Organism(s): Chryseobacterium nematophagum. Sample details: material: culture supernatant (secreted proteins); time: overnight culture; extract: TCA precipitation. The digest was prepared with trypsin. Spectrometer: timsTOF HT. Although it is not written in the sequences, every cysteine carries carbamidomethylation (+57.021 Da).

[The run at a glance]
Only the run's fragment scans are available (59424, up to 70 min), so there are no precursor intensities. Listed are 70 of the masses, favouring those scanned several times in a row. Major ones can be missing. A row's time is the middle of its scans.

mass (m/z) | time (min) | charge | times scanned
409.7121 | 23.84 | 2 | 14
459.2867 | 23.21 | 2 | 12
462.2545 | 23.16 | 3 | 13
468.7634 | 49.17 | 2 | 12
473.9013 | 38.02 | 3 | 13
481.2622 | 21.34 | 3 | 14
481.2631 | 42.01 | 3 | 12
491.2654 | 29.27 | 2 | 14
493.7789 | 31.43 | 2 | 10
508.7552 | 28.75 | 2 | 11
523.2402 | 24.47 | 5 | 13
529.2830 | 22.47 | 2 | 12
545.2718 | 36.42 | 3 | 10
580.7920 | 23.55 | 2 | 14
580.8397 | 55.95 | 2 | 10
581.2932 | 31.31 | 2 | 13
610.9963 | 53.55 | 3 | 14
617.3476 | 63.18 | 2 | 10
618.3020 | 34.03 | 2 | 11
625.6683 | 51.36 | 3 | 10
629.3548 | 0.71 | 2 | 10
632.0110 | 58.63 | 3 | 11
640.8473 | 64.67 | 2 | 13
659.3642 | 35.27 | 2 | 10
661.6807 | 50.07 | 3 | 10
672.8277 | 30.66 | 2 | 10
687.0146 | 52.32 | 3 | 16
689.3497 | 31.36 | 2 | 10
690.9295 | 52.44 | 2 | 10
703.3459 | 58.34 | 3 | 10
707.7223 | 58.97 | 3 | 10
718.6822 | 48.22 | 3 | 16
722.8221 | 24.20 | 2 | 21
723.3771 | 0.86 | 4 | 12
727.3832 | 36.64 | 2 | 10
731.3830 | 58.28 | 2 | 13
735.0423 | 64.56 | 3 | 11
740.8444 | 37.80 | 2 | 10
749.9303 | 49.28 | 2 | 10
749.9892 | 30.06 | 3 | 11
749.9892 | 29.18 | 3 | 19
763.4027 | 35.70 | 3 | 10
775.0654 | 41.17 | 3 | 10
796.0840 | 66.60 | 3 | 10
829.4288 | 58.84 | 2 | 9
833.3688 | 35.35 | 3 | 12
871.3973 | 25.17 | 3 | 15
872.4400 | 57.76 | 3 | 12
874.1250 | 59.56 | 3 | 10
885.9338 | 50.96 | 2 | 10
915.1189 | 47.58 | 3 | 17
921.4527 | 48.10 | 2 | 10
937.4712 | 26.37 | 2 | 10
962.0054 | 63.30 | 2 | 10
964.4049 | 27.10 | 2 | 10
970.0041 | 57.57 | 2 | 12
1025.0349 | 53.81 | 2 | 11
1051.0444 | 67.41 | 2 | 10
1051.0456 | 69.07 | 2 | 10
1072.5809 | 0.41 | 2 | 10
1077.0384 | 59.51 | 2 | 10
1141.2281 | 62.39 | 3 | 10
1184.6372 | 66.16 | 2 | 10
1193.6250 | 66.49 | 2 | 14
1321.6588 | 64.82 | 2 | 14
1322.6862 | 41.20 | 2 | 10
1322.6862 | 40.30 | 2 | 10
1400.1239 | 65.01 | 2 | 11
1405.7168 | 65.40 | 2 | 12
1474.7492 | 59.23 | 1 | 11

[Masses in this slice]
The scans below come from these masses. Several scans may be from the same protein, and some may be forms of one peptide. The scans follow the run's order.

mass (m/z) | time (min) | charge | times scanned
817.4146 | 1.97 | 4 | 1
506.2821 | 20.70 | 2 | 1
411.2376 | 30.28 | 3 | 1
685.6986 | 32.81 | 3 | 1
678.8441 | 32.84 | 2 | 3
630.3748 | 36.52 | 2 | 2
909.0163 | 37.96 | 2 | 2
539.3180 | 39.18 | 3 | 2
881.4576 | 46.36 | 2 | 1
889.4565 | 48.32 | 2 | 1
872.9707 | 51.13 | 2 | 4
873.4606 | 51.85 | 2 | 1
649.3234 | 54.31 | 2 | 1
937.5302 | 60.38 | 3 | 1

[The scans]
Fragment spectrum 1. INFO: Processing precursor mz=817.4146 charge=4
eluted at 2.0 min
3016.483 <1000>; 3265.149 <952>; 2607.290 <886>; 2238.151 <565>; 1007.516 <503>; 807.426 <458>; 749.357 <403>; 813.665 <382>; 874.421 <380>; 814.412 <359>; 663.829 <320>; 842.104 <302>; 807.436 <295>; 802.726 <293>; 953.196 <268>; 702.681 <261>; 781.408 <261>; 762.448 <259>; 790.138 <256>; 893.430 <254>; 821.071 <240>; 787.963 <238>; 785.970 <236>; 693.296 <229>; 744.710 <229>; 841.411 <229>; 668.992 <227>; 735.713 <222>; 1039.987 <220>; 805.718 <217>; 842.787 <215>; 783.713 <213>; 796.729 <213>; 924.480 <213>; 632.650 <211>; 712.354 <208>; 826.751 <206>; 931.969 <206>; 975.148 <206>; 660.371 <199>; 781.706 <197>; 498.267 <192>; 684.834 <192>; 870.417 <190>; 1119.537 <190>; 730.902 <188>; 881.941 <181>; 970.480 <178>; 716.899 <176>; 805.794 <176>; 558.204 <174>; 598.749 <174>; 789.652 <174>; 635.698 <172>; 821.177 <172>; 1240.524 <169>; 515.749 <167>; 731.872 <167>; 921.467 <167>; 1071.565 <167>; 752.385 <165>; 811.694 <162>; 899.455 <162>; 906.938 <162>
Plausible peptides: {"IHCSSGTTGKPTVVGYTKEDIDLFSEVVAR": "90%"}
Source protein: Phenylacetate-coenzyme A ligase (D1631_00820, A0A3M7TCL4)
Peak annotations: 660.371: y6; 663.829: b13^2+; 744.710: b21^3+; 752.385: y13-17^2+; 807.436: y7; 814.412: b16-18^2+; 842.104: y23^3+; 921.467: y16^2+; 2238.151: y20; 2607.290: b24; 3016.483: y28

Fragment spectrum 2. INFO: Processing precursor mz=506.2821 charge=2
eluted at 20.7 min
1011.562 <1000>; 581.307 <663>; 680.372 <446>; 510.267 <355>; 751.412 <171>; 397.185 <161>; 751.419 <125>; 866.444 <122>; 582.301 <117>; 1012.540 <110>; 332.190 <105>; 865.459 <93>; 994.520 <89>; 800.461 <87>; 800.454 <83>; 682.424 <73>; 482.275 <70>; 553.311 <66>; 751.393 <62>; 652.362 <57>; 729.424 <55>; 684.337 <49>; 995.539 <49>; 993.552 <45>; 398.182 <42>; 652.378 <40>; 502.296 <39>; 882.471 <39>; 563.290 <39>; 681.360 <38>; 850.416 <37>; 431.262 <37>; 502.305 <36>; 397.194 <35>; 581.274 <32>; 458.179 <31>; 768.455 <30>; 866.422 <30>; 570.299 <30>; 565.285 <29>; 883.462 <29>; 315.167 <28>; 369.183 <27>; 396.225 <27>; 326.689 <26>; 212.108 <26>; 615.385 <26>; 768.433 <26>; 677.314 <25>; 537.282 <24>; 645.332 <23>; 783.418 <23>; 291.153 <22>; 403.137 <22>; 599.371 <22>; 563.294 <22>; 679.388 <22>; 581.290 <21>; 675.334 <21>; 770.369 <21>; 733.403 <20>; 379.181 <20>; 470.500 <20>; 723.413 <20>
Plausible peptides: {"QT(-18.01)ANIAVANK": "90%"}
Source protein: DUF3324 domain-containing protein (D1632_18080, A0A3M7L871)
Peak annotations: 315.167: y3-17; 332.190: y3; 397.185: b4; 431.262: y4; 482.275: a5; 502.296: y5; 510.267: b5; 553.311: a6; 563.294: b6-18; 581.307: b6; 615.385: y6; 652.378: a7; 680.372: b7; 723.413: a8; 729.424: y7; 733.403: b8-18; 751.412: b8; 800.461: y8; 865.459: b9; 1011.562: precursor

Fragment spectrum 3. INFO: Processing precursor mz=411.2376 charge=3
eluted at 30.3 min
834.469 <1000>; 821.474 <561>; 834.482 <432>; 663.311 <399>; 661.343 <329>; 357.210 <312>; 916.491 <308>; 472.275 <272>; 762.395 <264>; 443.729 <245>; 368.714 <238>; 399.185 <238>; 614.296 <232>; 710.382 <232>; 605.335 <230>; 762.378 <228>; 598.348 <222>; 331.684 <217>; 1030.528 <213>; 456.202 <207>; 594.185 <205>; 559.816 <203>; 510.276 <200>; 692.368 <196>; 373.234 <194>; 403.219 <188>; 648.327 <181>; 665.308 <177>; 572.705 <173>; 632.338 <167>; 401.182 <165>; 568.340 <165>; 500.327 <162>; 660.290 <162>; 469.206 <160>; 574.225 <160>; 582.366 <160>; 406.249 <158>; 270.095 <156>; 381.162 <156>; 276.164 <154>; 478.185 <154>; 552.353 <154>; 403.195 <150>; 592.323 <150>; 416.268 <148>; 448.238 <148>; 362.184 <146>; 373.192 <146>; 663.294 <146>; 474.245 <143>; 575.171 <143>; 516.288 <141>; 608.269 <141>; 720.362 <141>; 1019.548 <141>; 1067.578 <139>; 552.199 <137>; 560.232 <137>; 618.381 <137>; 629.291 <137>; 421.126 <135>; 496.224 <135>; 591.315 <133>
Plausible peptides: {"IVNASFKDLPK": "90%"}
Source protein: Leucine-rich repeat domain-containing protein (D1632_07175, A0A3M7LBI9)
Peak annotations: 472.275: y4; 510.276: y9^2+; 559.816: y10^2+; 632.338: b6; 834.469: y7; 1019.548: y9; 1067.578: b10-18

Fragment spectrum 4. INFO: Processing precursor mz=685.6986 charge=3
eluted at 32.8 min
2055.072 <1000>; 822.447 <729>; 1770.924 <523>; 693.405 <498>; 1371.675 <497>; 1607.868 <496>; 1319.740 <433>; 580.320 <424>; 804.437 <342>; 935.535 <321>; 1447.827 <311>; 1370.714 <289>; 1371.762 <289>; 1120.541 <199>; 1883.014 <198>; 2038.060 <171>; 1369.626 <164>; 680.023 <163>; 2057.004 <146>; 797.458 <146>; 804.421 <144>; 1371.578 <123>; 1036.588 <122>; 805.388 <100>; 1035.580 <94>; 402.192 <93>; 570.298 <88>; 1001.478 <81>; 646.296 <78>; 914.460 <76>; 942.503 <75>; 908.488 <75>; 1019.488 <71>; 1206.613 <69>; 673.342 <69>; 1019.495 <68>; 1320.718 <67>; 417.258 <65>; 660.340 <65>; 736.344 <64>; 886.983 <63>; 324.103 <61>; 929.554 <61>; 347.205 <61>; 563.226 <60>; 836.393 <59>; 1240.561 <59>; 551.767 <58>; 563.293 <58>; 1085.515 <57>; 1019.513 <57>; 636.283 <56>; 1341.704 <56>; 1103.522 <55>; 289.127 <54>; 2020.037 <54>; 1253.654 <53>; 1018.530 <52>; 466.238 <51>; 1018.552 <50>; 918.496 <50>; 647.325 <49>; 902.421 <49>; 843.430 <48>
Plausible peptides: {"GNLYCKPSVTIEIYNRK": "99%"}
Source protein: DUF3324 domain-containing protein (D1632_18080, A0A3M7L871)
Peak annotations: 324.103: YC internal; 347.205: y5^2+; 417.258: y3; 551.767: b10-18^2+; 563.293: y4-17; 580.320: y4; 680.023: precursor-17^3+; 693.405: y5; 736.344: b6; 804.437: y13^2+; 822.447: y6; 902.421: b8-18; 918.496: y7-17; 935.535: y7; 942.503: y15^2+; 1001.478: b9-18; 1018.552: y8-18; 1019.495: b9; 1036.588: y8; 1103.522: b10-17; 1120.541: b10; 1319.740: y11; 1447.827: y12; 1607.868: y13; 1770.924: y14; 2055.072: precursor

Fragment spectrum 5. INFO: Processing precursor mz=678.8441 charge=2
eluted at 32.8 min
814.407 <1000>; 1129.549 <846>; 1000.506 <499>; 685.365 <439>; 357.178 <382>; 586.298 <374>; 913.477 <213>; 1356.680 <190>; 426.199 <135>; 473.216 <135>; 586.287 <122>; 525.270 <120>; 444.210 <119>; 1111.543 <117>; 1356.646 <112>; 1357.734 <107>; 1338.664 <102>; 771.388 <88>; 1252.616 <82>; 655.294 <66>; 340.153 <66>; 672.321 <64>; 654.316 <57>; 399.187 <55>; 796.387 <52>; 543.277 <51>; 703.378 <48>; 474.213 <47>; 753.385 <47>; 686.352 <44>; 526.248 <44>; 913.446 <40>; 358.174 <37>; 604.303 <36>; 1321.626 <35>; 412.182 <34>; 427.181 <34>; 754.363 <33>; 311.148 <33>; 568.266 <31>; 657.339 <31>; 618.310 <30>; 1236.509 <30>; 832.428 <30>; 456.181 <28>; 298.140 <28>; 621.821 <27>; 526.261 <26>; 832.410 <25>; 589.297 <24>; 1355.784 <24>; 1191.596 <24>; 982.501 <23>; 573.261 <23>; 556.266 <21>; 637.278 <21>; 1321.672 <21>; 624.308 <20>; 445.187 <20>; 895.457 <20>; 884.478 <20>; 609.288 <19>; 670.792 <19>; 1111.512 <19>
Plausible peptides: not identified

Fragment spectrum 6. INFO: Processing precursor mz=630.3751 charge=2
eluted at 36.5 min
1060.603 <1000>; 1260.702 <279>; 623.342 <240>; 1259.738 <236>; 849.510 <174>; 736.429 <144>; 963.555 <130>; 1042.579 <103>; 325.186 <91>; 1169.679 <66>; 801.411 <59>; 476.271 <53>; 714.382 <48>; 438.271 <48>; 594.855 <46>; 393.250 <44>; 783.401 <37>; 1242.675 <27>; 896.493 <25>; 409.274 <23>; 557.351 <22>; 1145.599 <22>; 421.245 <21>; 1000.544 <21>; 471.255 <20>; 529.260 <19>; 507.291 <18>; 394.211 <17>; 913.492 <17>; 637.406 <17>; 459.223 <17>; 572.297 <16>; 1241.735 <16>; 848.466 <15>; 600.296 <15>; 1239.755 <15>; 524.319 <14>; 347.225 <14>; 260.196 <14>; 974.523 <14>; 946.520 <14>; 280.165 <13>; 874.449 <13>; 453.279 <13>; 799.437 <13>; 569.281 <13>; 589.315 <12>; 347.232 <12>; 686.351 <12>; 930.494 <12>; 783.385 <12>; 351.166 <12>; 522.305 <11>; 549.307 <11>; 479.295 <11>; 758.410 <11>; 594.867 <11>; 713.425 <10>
Plausible peptides: {"AKPNLIFESIK": "99%"}
Source protein: DUF3324 domain-containing protein (D1632_18080, A0A3M7L871)
Peak annotations: 260.196: y2; 280.165: b3-17; 325.186: PNL internal; 347.232: y3; 394.211: b4-17; 438.271: PNLI internal; 476.271: y4; 507.291: b5-17; 524.319: b5; 594.855: y10^2+; 623.342: y5; 637.406: b6; 714.382: PNLIFE internal; 736.429: y6; 849.510: y7; 896.493: b8-17; 946.520: y8-17; 963.555: y8; 1000.544: b9; 1042.579: y9-18; 1060.603: y9; 1259.738: precursor

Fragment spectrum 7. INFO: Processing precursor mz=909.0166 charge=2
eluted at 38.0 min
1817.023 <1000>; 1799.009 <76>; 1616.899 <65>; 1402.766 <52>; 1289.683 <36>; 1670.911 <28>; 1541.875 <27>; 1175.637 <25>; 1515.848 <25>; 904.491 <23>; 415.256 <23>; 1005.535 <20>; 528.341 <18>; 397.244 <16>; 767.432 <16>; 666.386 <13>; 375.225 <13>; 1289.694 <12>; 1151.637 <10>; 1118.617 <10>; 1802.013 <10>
Plausible peptides: {"SITILNGLTHTYKVEK": "99%"}
Source protein: DUF3324 domain-containing protein (D1632_18080, A0A3M7L871)
Peak annotations: 375.225: y3; 397.244: b4-18; 415.256: b4; 528.341: b5; 666.386: y5; 767.432: y6; 904.491: y7; 1005.535: y8; 1118.617: y9; 1151.637: b11; 1175.637: y10; 1289.683: y11; 1402.766: y12; 1515.848: y13; 1541.875: b14; 1616.899: y14; 1670.911: b15; 1817.023: precursor

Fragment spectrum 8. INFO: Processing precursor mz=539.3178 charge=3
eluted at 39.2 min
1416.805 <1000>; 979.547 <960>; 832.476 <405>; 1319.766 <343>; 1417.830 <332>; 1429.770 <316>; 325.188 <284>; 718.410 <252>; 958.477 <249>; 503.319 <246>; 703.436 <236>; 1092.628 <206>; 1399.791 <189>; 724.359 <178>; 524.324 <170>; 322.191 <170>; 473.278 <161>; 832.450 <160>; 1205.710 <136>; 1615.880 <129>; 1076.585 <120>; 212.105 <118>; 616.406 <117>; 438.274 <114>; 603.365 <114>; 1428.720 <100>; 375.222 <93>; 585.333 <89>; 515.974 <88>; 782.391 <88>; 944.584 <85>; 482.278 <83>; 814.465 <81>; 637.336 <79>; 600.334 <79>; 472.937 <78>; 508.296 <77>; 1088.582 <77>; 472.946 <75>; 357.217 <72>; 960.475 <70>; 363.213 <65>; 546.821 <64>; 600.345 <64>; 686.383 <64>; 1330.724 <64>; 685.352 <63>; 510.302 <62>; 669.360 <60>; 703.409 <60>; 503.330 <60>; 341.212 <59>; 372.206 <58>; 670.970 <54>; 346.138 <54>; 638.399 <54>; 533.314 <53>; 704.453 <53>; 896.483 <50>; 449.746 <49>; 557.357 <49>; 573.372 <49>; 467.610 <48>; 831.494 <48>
Relative to scan 6, this peptide measures about 356.20 Da heavier. Recurring here: scan 6's b5. Shifted by that mass: that scan's y2 to 616.406 (y5 here), y3 to 703.436 (y6 here), y4 to 832.476 (y7 here), y5 to 979.547 (y8 here), y6 to 1092.628 (y9 here).
Plausible peptides: {"AKPNLIFESIKIDK": "99%"}
Source protein: DUF3324 domain-containing protein (D1632_18080, A0A3M7L871)
Peak annotations: 212.105: PN internal; 325.188: PNL internal; 357.217: y3-18; 375.222: y3; 438.274: PNLI internal; 503.319: y4; 524.324: b5; 533.314: precursor-18^3+; 546.821: y9^2+; 603.365: y10^2+; 616.406: y5; 703.436: y6; 814.465: y7-18; 832.476: y7; 896.483: b8-17; 979.547: y8; 1092.628: y9; 1205.710: y10; 1319.766: y11; 1399.791: y12-17; 1416.805: y12

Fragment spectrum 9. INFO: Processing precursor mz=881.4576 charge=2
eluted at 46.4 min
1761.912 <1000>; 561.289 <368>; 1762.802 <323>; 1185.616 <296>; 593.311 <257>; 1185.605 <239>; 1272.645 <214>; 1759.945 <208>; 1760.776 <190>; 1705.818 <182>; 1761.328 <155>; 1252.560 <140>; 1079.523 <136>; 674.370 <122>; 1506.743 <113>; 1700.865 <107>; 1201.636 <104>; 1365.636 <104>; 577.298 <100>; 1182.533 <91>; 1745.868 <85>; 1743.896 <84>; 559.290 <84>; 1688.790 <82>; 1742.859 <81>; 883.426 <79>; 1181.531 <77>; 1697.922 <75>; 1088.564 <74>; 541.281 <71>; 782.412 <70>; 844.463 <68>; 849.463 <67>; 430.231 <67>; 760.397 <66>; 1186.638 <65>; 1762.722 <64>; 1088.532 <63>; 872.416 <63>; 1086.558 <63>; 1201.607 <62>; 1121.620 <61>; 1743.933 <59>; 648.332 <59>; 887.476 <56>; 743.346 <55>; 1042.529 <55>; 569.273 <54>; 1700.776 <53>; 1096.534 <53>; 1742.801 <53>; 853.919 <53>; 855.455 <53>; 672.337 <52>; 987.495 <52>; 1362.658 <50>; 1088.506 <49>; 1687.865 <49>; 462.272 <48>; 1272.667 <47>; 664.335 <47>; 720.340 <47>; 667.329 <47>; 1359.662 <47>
Plausible peptides: {"VGVFSSPPM(+15.99)GLLPQ(+0.98)TSK": "90%"}
Source protein: DUF3324 domain-containing protein (D1632_18080, A0A3M7L871)
Peak annotations: 559.290: b6-18; 561.289: y5; 577.298: b6; 593.311: y11^2+; 674.370: y6; 844.463: y8; 849.463: precursor-64^2+; 1088.532: b11; 1088.564: y10; 1121.620: y11-64; 1185.616: y11; 1201.636: b12; 1272.645: y12; 1359.662: y13; 1506.743: y14; 1761.912: precursor

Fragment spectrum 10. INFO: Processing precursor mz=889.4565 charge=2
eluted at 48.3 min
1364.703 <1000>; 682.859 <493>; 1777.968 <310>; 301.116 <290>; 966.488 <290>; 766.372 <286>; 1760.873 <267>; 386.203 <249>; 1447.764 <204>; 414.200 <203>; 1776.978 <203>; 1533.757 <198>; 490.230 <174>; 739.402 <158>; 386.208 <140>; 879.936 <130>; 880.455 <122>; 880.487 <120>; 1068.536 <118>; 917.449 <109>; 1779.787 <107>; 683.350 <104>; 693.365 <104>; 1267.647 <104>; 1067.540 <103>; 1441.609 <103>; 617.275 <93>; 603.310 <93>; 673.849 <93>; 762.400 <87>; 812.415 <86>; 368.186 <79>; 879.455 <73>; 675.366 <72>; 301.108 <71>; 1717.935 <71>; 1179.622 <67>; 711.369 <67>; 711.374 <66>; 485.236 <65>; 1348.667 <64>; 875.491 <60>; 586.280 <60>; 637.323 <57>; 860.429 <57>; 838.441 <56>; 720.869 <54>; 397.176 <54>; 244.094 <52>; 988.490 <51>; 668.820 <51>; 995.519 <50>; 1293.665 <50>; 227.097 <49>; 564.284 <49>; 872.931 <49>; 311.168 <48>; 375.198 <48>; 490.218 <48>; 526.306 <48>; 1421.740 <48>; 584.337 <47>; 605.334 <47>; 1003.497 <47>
Plausible peptides: {"GENLPSLTSLYLDNNK": "99%"}
Source protein: Leucine-rich repeat domain-containing protein (D1632_07175, A0A3M7LBI9)
Peak annotations: 244.094: EN internal; 301.116: b3; 375.198: y3; 386.203: a4; 397.176: b4-17; 414.200: b4; 490.230: y4; 586.280: y5-17; 603.310: y5; 673.849: y12-18^2+; 682.859: y12^2+; 693.365: b7-18; 711.369: b7; 739.402: y13^2+; 766.372: y6; 812.415: b8; 879.455: y7; 880.455: precursor-18^2+; 966.488: y8; 995.519: b10-17; 1067.540: y9; 1068.536: y9 iso1; 1267.647: y11; 1364.703: y12

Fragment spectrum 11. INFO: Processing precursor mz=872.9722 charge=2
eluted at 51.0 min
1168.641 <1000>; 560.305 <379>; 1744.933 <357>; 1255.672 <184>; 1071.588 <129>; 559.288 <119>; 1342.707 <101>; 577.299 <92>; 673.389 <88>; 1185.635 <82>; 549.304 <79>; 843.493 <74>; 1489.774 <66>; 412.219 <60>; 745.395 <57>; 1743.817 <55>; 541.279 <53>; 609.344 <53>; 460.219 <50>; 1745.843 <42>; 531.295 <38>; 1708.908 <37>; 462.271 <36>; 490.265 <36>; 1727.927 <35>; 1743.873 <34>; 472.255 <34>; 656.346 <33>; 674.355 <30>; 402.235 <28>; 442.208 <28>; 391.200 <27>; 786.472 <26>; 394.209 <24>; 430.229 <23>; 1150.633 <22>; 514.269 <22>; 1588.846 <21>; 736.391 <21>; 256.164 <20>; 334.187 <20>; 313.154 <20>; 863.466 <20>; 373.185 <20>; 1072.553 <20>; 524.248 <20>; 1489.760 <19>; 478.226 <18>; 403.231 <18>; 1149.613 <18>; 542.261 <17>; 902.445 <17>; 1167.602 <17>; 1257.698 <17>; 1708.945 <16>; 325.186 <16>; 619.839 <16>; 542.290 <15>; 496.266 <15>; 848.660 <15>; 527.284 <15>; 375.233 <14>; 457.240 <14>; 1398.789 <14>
Against scan 9, the neutral mass is about 16.97 Da lighter. Recurring here: scan 9's b6. Shifted by that mass: scan 9's y10 to 1071.588, y11 to 1168.641, y12 to 1255.672, y13 to 1342.707, y14 to 1489.774.
Plausible peptides: {"VGVFSSPPMGLLPQTSK": "99%"}
Source protein: DUF3324 domain-containing protein (D1632_18080, A0A3M7L871)
Peak annotations: 256.164: b3; 391.200: GVFS internal; 403.231: b4; 462.271: a5; 472.255: b5-18; 490.265: b5; 542.290: y5-18; 549.304: a6; 559.288: b6-18; 560.305: y5; 577.299: b6; 609.344: PPMGLL internal; 656.346: b7-18; 673.389: y6; 674.355: b7; 736.391: y14-18^2+; 745.395: y14^2+; 786.472: y7; 843.493: y8; 902.445: b9; 1071.588: y10; 1072.553: b11; 1150.633: y11-18; 1168.641: y11; 1185.635: b12; 1255.672: y12; 1342.707: y13; 1489.774: y14; 1588.846: y15; 1744.933: precursor

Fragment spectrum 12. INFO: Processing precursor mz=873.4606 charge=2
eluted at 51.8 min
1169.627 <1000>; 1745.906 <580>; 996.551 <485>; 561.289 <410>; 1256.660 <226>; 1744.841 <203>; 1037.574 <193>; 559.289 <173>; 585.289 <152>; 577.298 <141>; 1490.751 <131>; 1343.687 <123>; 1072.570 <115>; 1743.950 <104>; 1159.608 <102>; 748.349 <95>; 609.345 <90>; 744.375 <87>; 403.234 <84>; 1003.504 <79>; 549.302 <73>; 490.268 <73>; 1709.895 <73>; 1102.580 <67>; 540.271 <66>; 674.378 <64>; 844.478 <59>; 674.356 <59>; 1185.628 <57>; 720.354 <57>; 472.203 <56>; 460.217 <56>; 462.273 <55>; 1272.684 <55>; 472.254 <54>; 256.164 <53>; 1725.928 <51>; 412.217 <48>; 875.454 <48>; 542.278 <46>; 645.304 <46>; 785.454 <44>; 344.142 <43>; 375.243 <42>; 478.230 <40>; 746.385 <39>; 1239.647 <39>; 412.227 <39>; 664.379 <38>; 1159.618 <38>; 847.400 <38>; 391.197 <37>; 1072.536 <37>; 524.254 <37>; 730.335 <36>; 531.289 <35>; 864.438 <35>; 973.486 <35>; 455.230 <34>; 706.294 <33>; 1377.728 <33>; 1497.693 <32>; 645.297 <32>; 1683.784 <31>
Relative to scan 11, this peptide measures about 0.98 Da heavier. Recurring here: scan 11's b3, b4, b5, b6, b7, b11 and b12. Shifted by that mass: that scan's y5 to 561.289, y6 to 674.378, y8 to 844.478, y10 to 1072.570, y11 to 1169.627.
Plausible peptides: {"VGVFSSPPMGLLPQ(+0.98)TSK": "95%"}
Source protein: DUF3324 domain-containing protein (D1632_18080, A0A3M7L871)
Peak annotations: 256.164: b3; 391.197: GVFS internal; 403.234: b4; 462.273: a5; 472.254: b5-18; 490.268: b5; 549.302: a6; 559.289: b6-18; 561.289: y5; 577.298: b6; 609.345: PPMGLL internal; 674.356: b7; 674.378: y6; 844.478: y8; 864.438: precursor-18^2+; 1072.536: b11; 1072.570: y10; 1169.627: y11; 1185.628: b12; 1239.647: y12-17; 1256.660: y12; 1343.687: y13; 1490.751: y14; 1745.906: precursor

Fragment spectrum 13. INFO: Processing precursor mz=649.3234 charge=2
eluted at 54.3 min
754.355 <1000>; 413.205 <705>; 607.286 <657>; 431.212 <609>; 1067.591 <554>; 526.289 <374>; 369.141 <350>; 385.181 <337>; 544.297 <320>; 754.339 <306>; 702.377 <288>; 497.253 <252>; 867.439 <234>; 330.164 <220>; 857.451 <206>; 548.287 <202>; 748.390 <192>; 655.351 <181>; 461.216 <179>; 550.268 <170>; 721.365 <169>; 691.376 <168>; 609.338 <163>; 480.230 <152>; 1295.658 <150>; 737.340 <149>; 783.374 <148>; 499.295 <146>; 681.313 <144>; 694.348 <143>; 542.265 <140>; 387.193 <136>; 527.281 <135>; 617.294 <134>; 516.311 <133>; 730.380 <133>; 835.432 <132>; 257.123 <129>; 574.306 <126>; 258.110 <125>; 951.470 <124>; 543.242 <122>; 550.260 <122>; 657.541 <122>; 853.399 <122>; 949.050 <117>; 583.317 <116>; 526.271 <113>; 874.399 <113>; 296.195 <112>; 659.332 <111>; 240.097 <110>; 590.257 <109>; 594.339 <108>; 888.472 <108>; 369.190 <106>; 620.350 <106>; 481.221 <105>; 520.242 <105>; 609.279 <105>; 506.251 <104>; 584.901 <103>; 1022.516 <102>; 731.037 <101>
Plausible peptides: {"TDITIFGFQQQ": "99%"}
Source protein: Leucine-rich repeat domain-containing protein (D1632_07175, A0A3M7LBI9)
Peak annotations: 257.123: y2-18; 258.110: y2-17; 330.164: b3; 385.181: y3-18; 413.205: b4-18; 431.212: b4; 461.216: GFQQ internal; 526.289: b5-18; 544.297: b5; 550.260: y4; 590.257: y5-17; 607.286: y5; 691.376: b6; 730.380: b7-18; 737.340: y6-17; 748.390: b7; 754.355: y6; 867.439: y7; 951.470: y8-17

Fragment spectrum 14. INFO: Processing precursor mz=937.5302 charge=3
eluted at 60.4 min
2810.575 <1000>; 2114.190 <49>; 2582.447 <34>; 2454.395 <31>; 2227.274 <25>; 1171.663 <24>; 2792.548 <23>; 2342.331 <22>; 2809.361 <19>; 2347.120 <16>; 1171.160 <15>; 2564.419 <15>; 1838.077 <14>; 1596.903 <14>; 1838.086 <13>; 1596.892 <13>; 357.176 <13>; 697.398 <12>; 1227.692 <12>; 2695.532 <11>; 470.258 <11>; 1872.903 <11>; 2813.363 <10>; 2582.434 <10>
Plausible peptides: {"DIQINIFEIKRPELDAVLVADSIAK": "90%"}
Source protein: Small ribosomal subunit protein uS3 (rpsC, A0A3M7LG92)
Peak annotations: 357.176: b3; 470.258: b4; 697.398: b6; 1171.160: y21^2+; 1171.663: y21^2+ iso1; 1227.692: y22^2+; 1596.892: b13; 1838.077: y17; 2114.190: y19; 2227.274: y20; 2454.395: y22; 2564.419: y23-18; 2582.447: y23; 2695.532: y24; 2810.575: precursor

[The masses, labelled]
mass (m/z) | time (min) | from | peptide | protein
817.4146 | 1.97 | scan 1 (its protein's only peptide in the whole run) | IHCSSGTTGKPTVVGYTKEDIDLFSEVVAR | Phenylacetate-coenzyme A ligase (A0A3M7TCL4) (rests on one peptide)
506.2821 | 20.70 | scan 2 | QT(-18.01)ANIAVANK | DUF3324 domain-containing protein (A0A3M7L871)
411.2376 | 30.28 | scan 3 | IVNASFKDLPK | Leucine-rich repeat domain-containing protein (A0A3M7LBI9)
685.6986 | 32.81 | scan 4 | GNLYCKPSVTIEIYNRK | DUF3324 domain-containing protein (A0A3M7L871)
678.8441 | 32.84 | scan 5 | unassigned | -
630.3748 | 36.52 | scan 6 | AKPNLIFESIK | DUF3324 domain-containing protein (A0A3M7L871)
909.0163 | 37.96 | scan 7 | SITILNGLTHTYKVEK | DUF3324 domain-containing protein (A0A3M7L871)
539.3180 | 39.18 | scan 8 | AKPNLIFESIKIDK | DUF3324 domain-containing protein (A0A3M7L871)
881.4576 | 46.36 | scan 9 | VGVFSSPPM(+15.99)GLLPQ(+0.98)TSK | DUF3324 domain-containing protein (A0A3M7L871)
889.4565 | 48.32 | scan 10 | GENLPSLTSLYLDNNK | Leucine-rich repeat domain-containing protein (A0A3M7LBI9)
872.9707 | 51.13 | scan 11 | VGVFSSPPMGLLPQTSK | DUF3324 domain-containing protein (A0A3M7L871)
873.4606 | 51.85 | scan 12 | VGVFSSPPMGLLPQ(+0.98)TSK | DUF3324 domain-containing protein (A0A3M7L871)
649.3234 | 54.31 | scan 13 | TDITIFGFQQQ | Leucine-rich repeat domain-containing protein (A0A3M7LBI9)
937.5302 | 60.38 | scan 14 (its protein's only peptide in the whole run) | DIQINIFEIKRPELDAVLVADSIAK | rpsC (rests on one peptide)

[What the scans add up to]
- Scans 2, 4, 6, 7, 8, 9, 11 and 12: 6 peptides of DUF3324 domain-containing protein (D1632_18080, A0A3M7L871). These scans cover residues 21-36, 162-175, 180-206 and 211-227 of its 266 residues.
- Scans 3, 10 and 13: 3 peptides of Leucine-rich repeat domain-containing protein (D1632_07175, A0A3M7LBI9). These scans cover residues 113-139 and 203-213 of its 213 residues.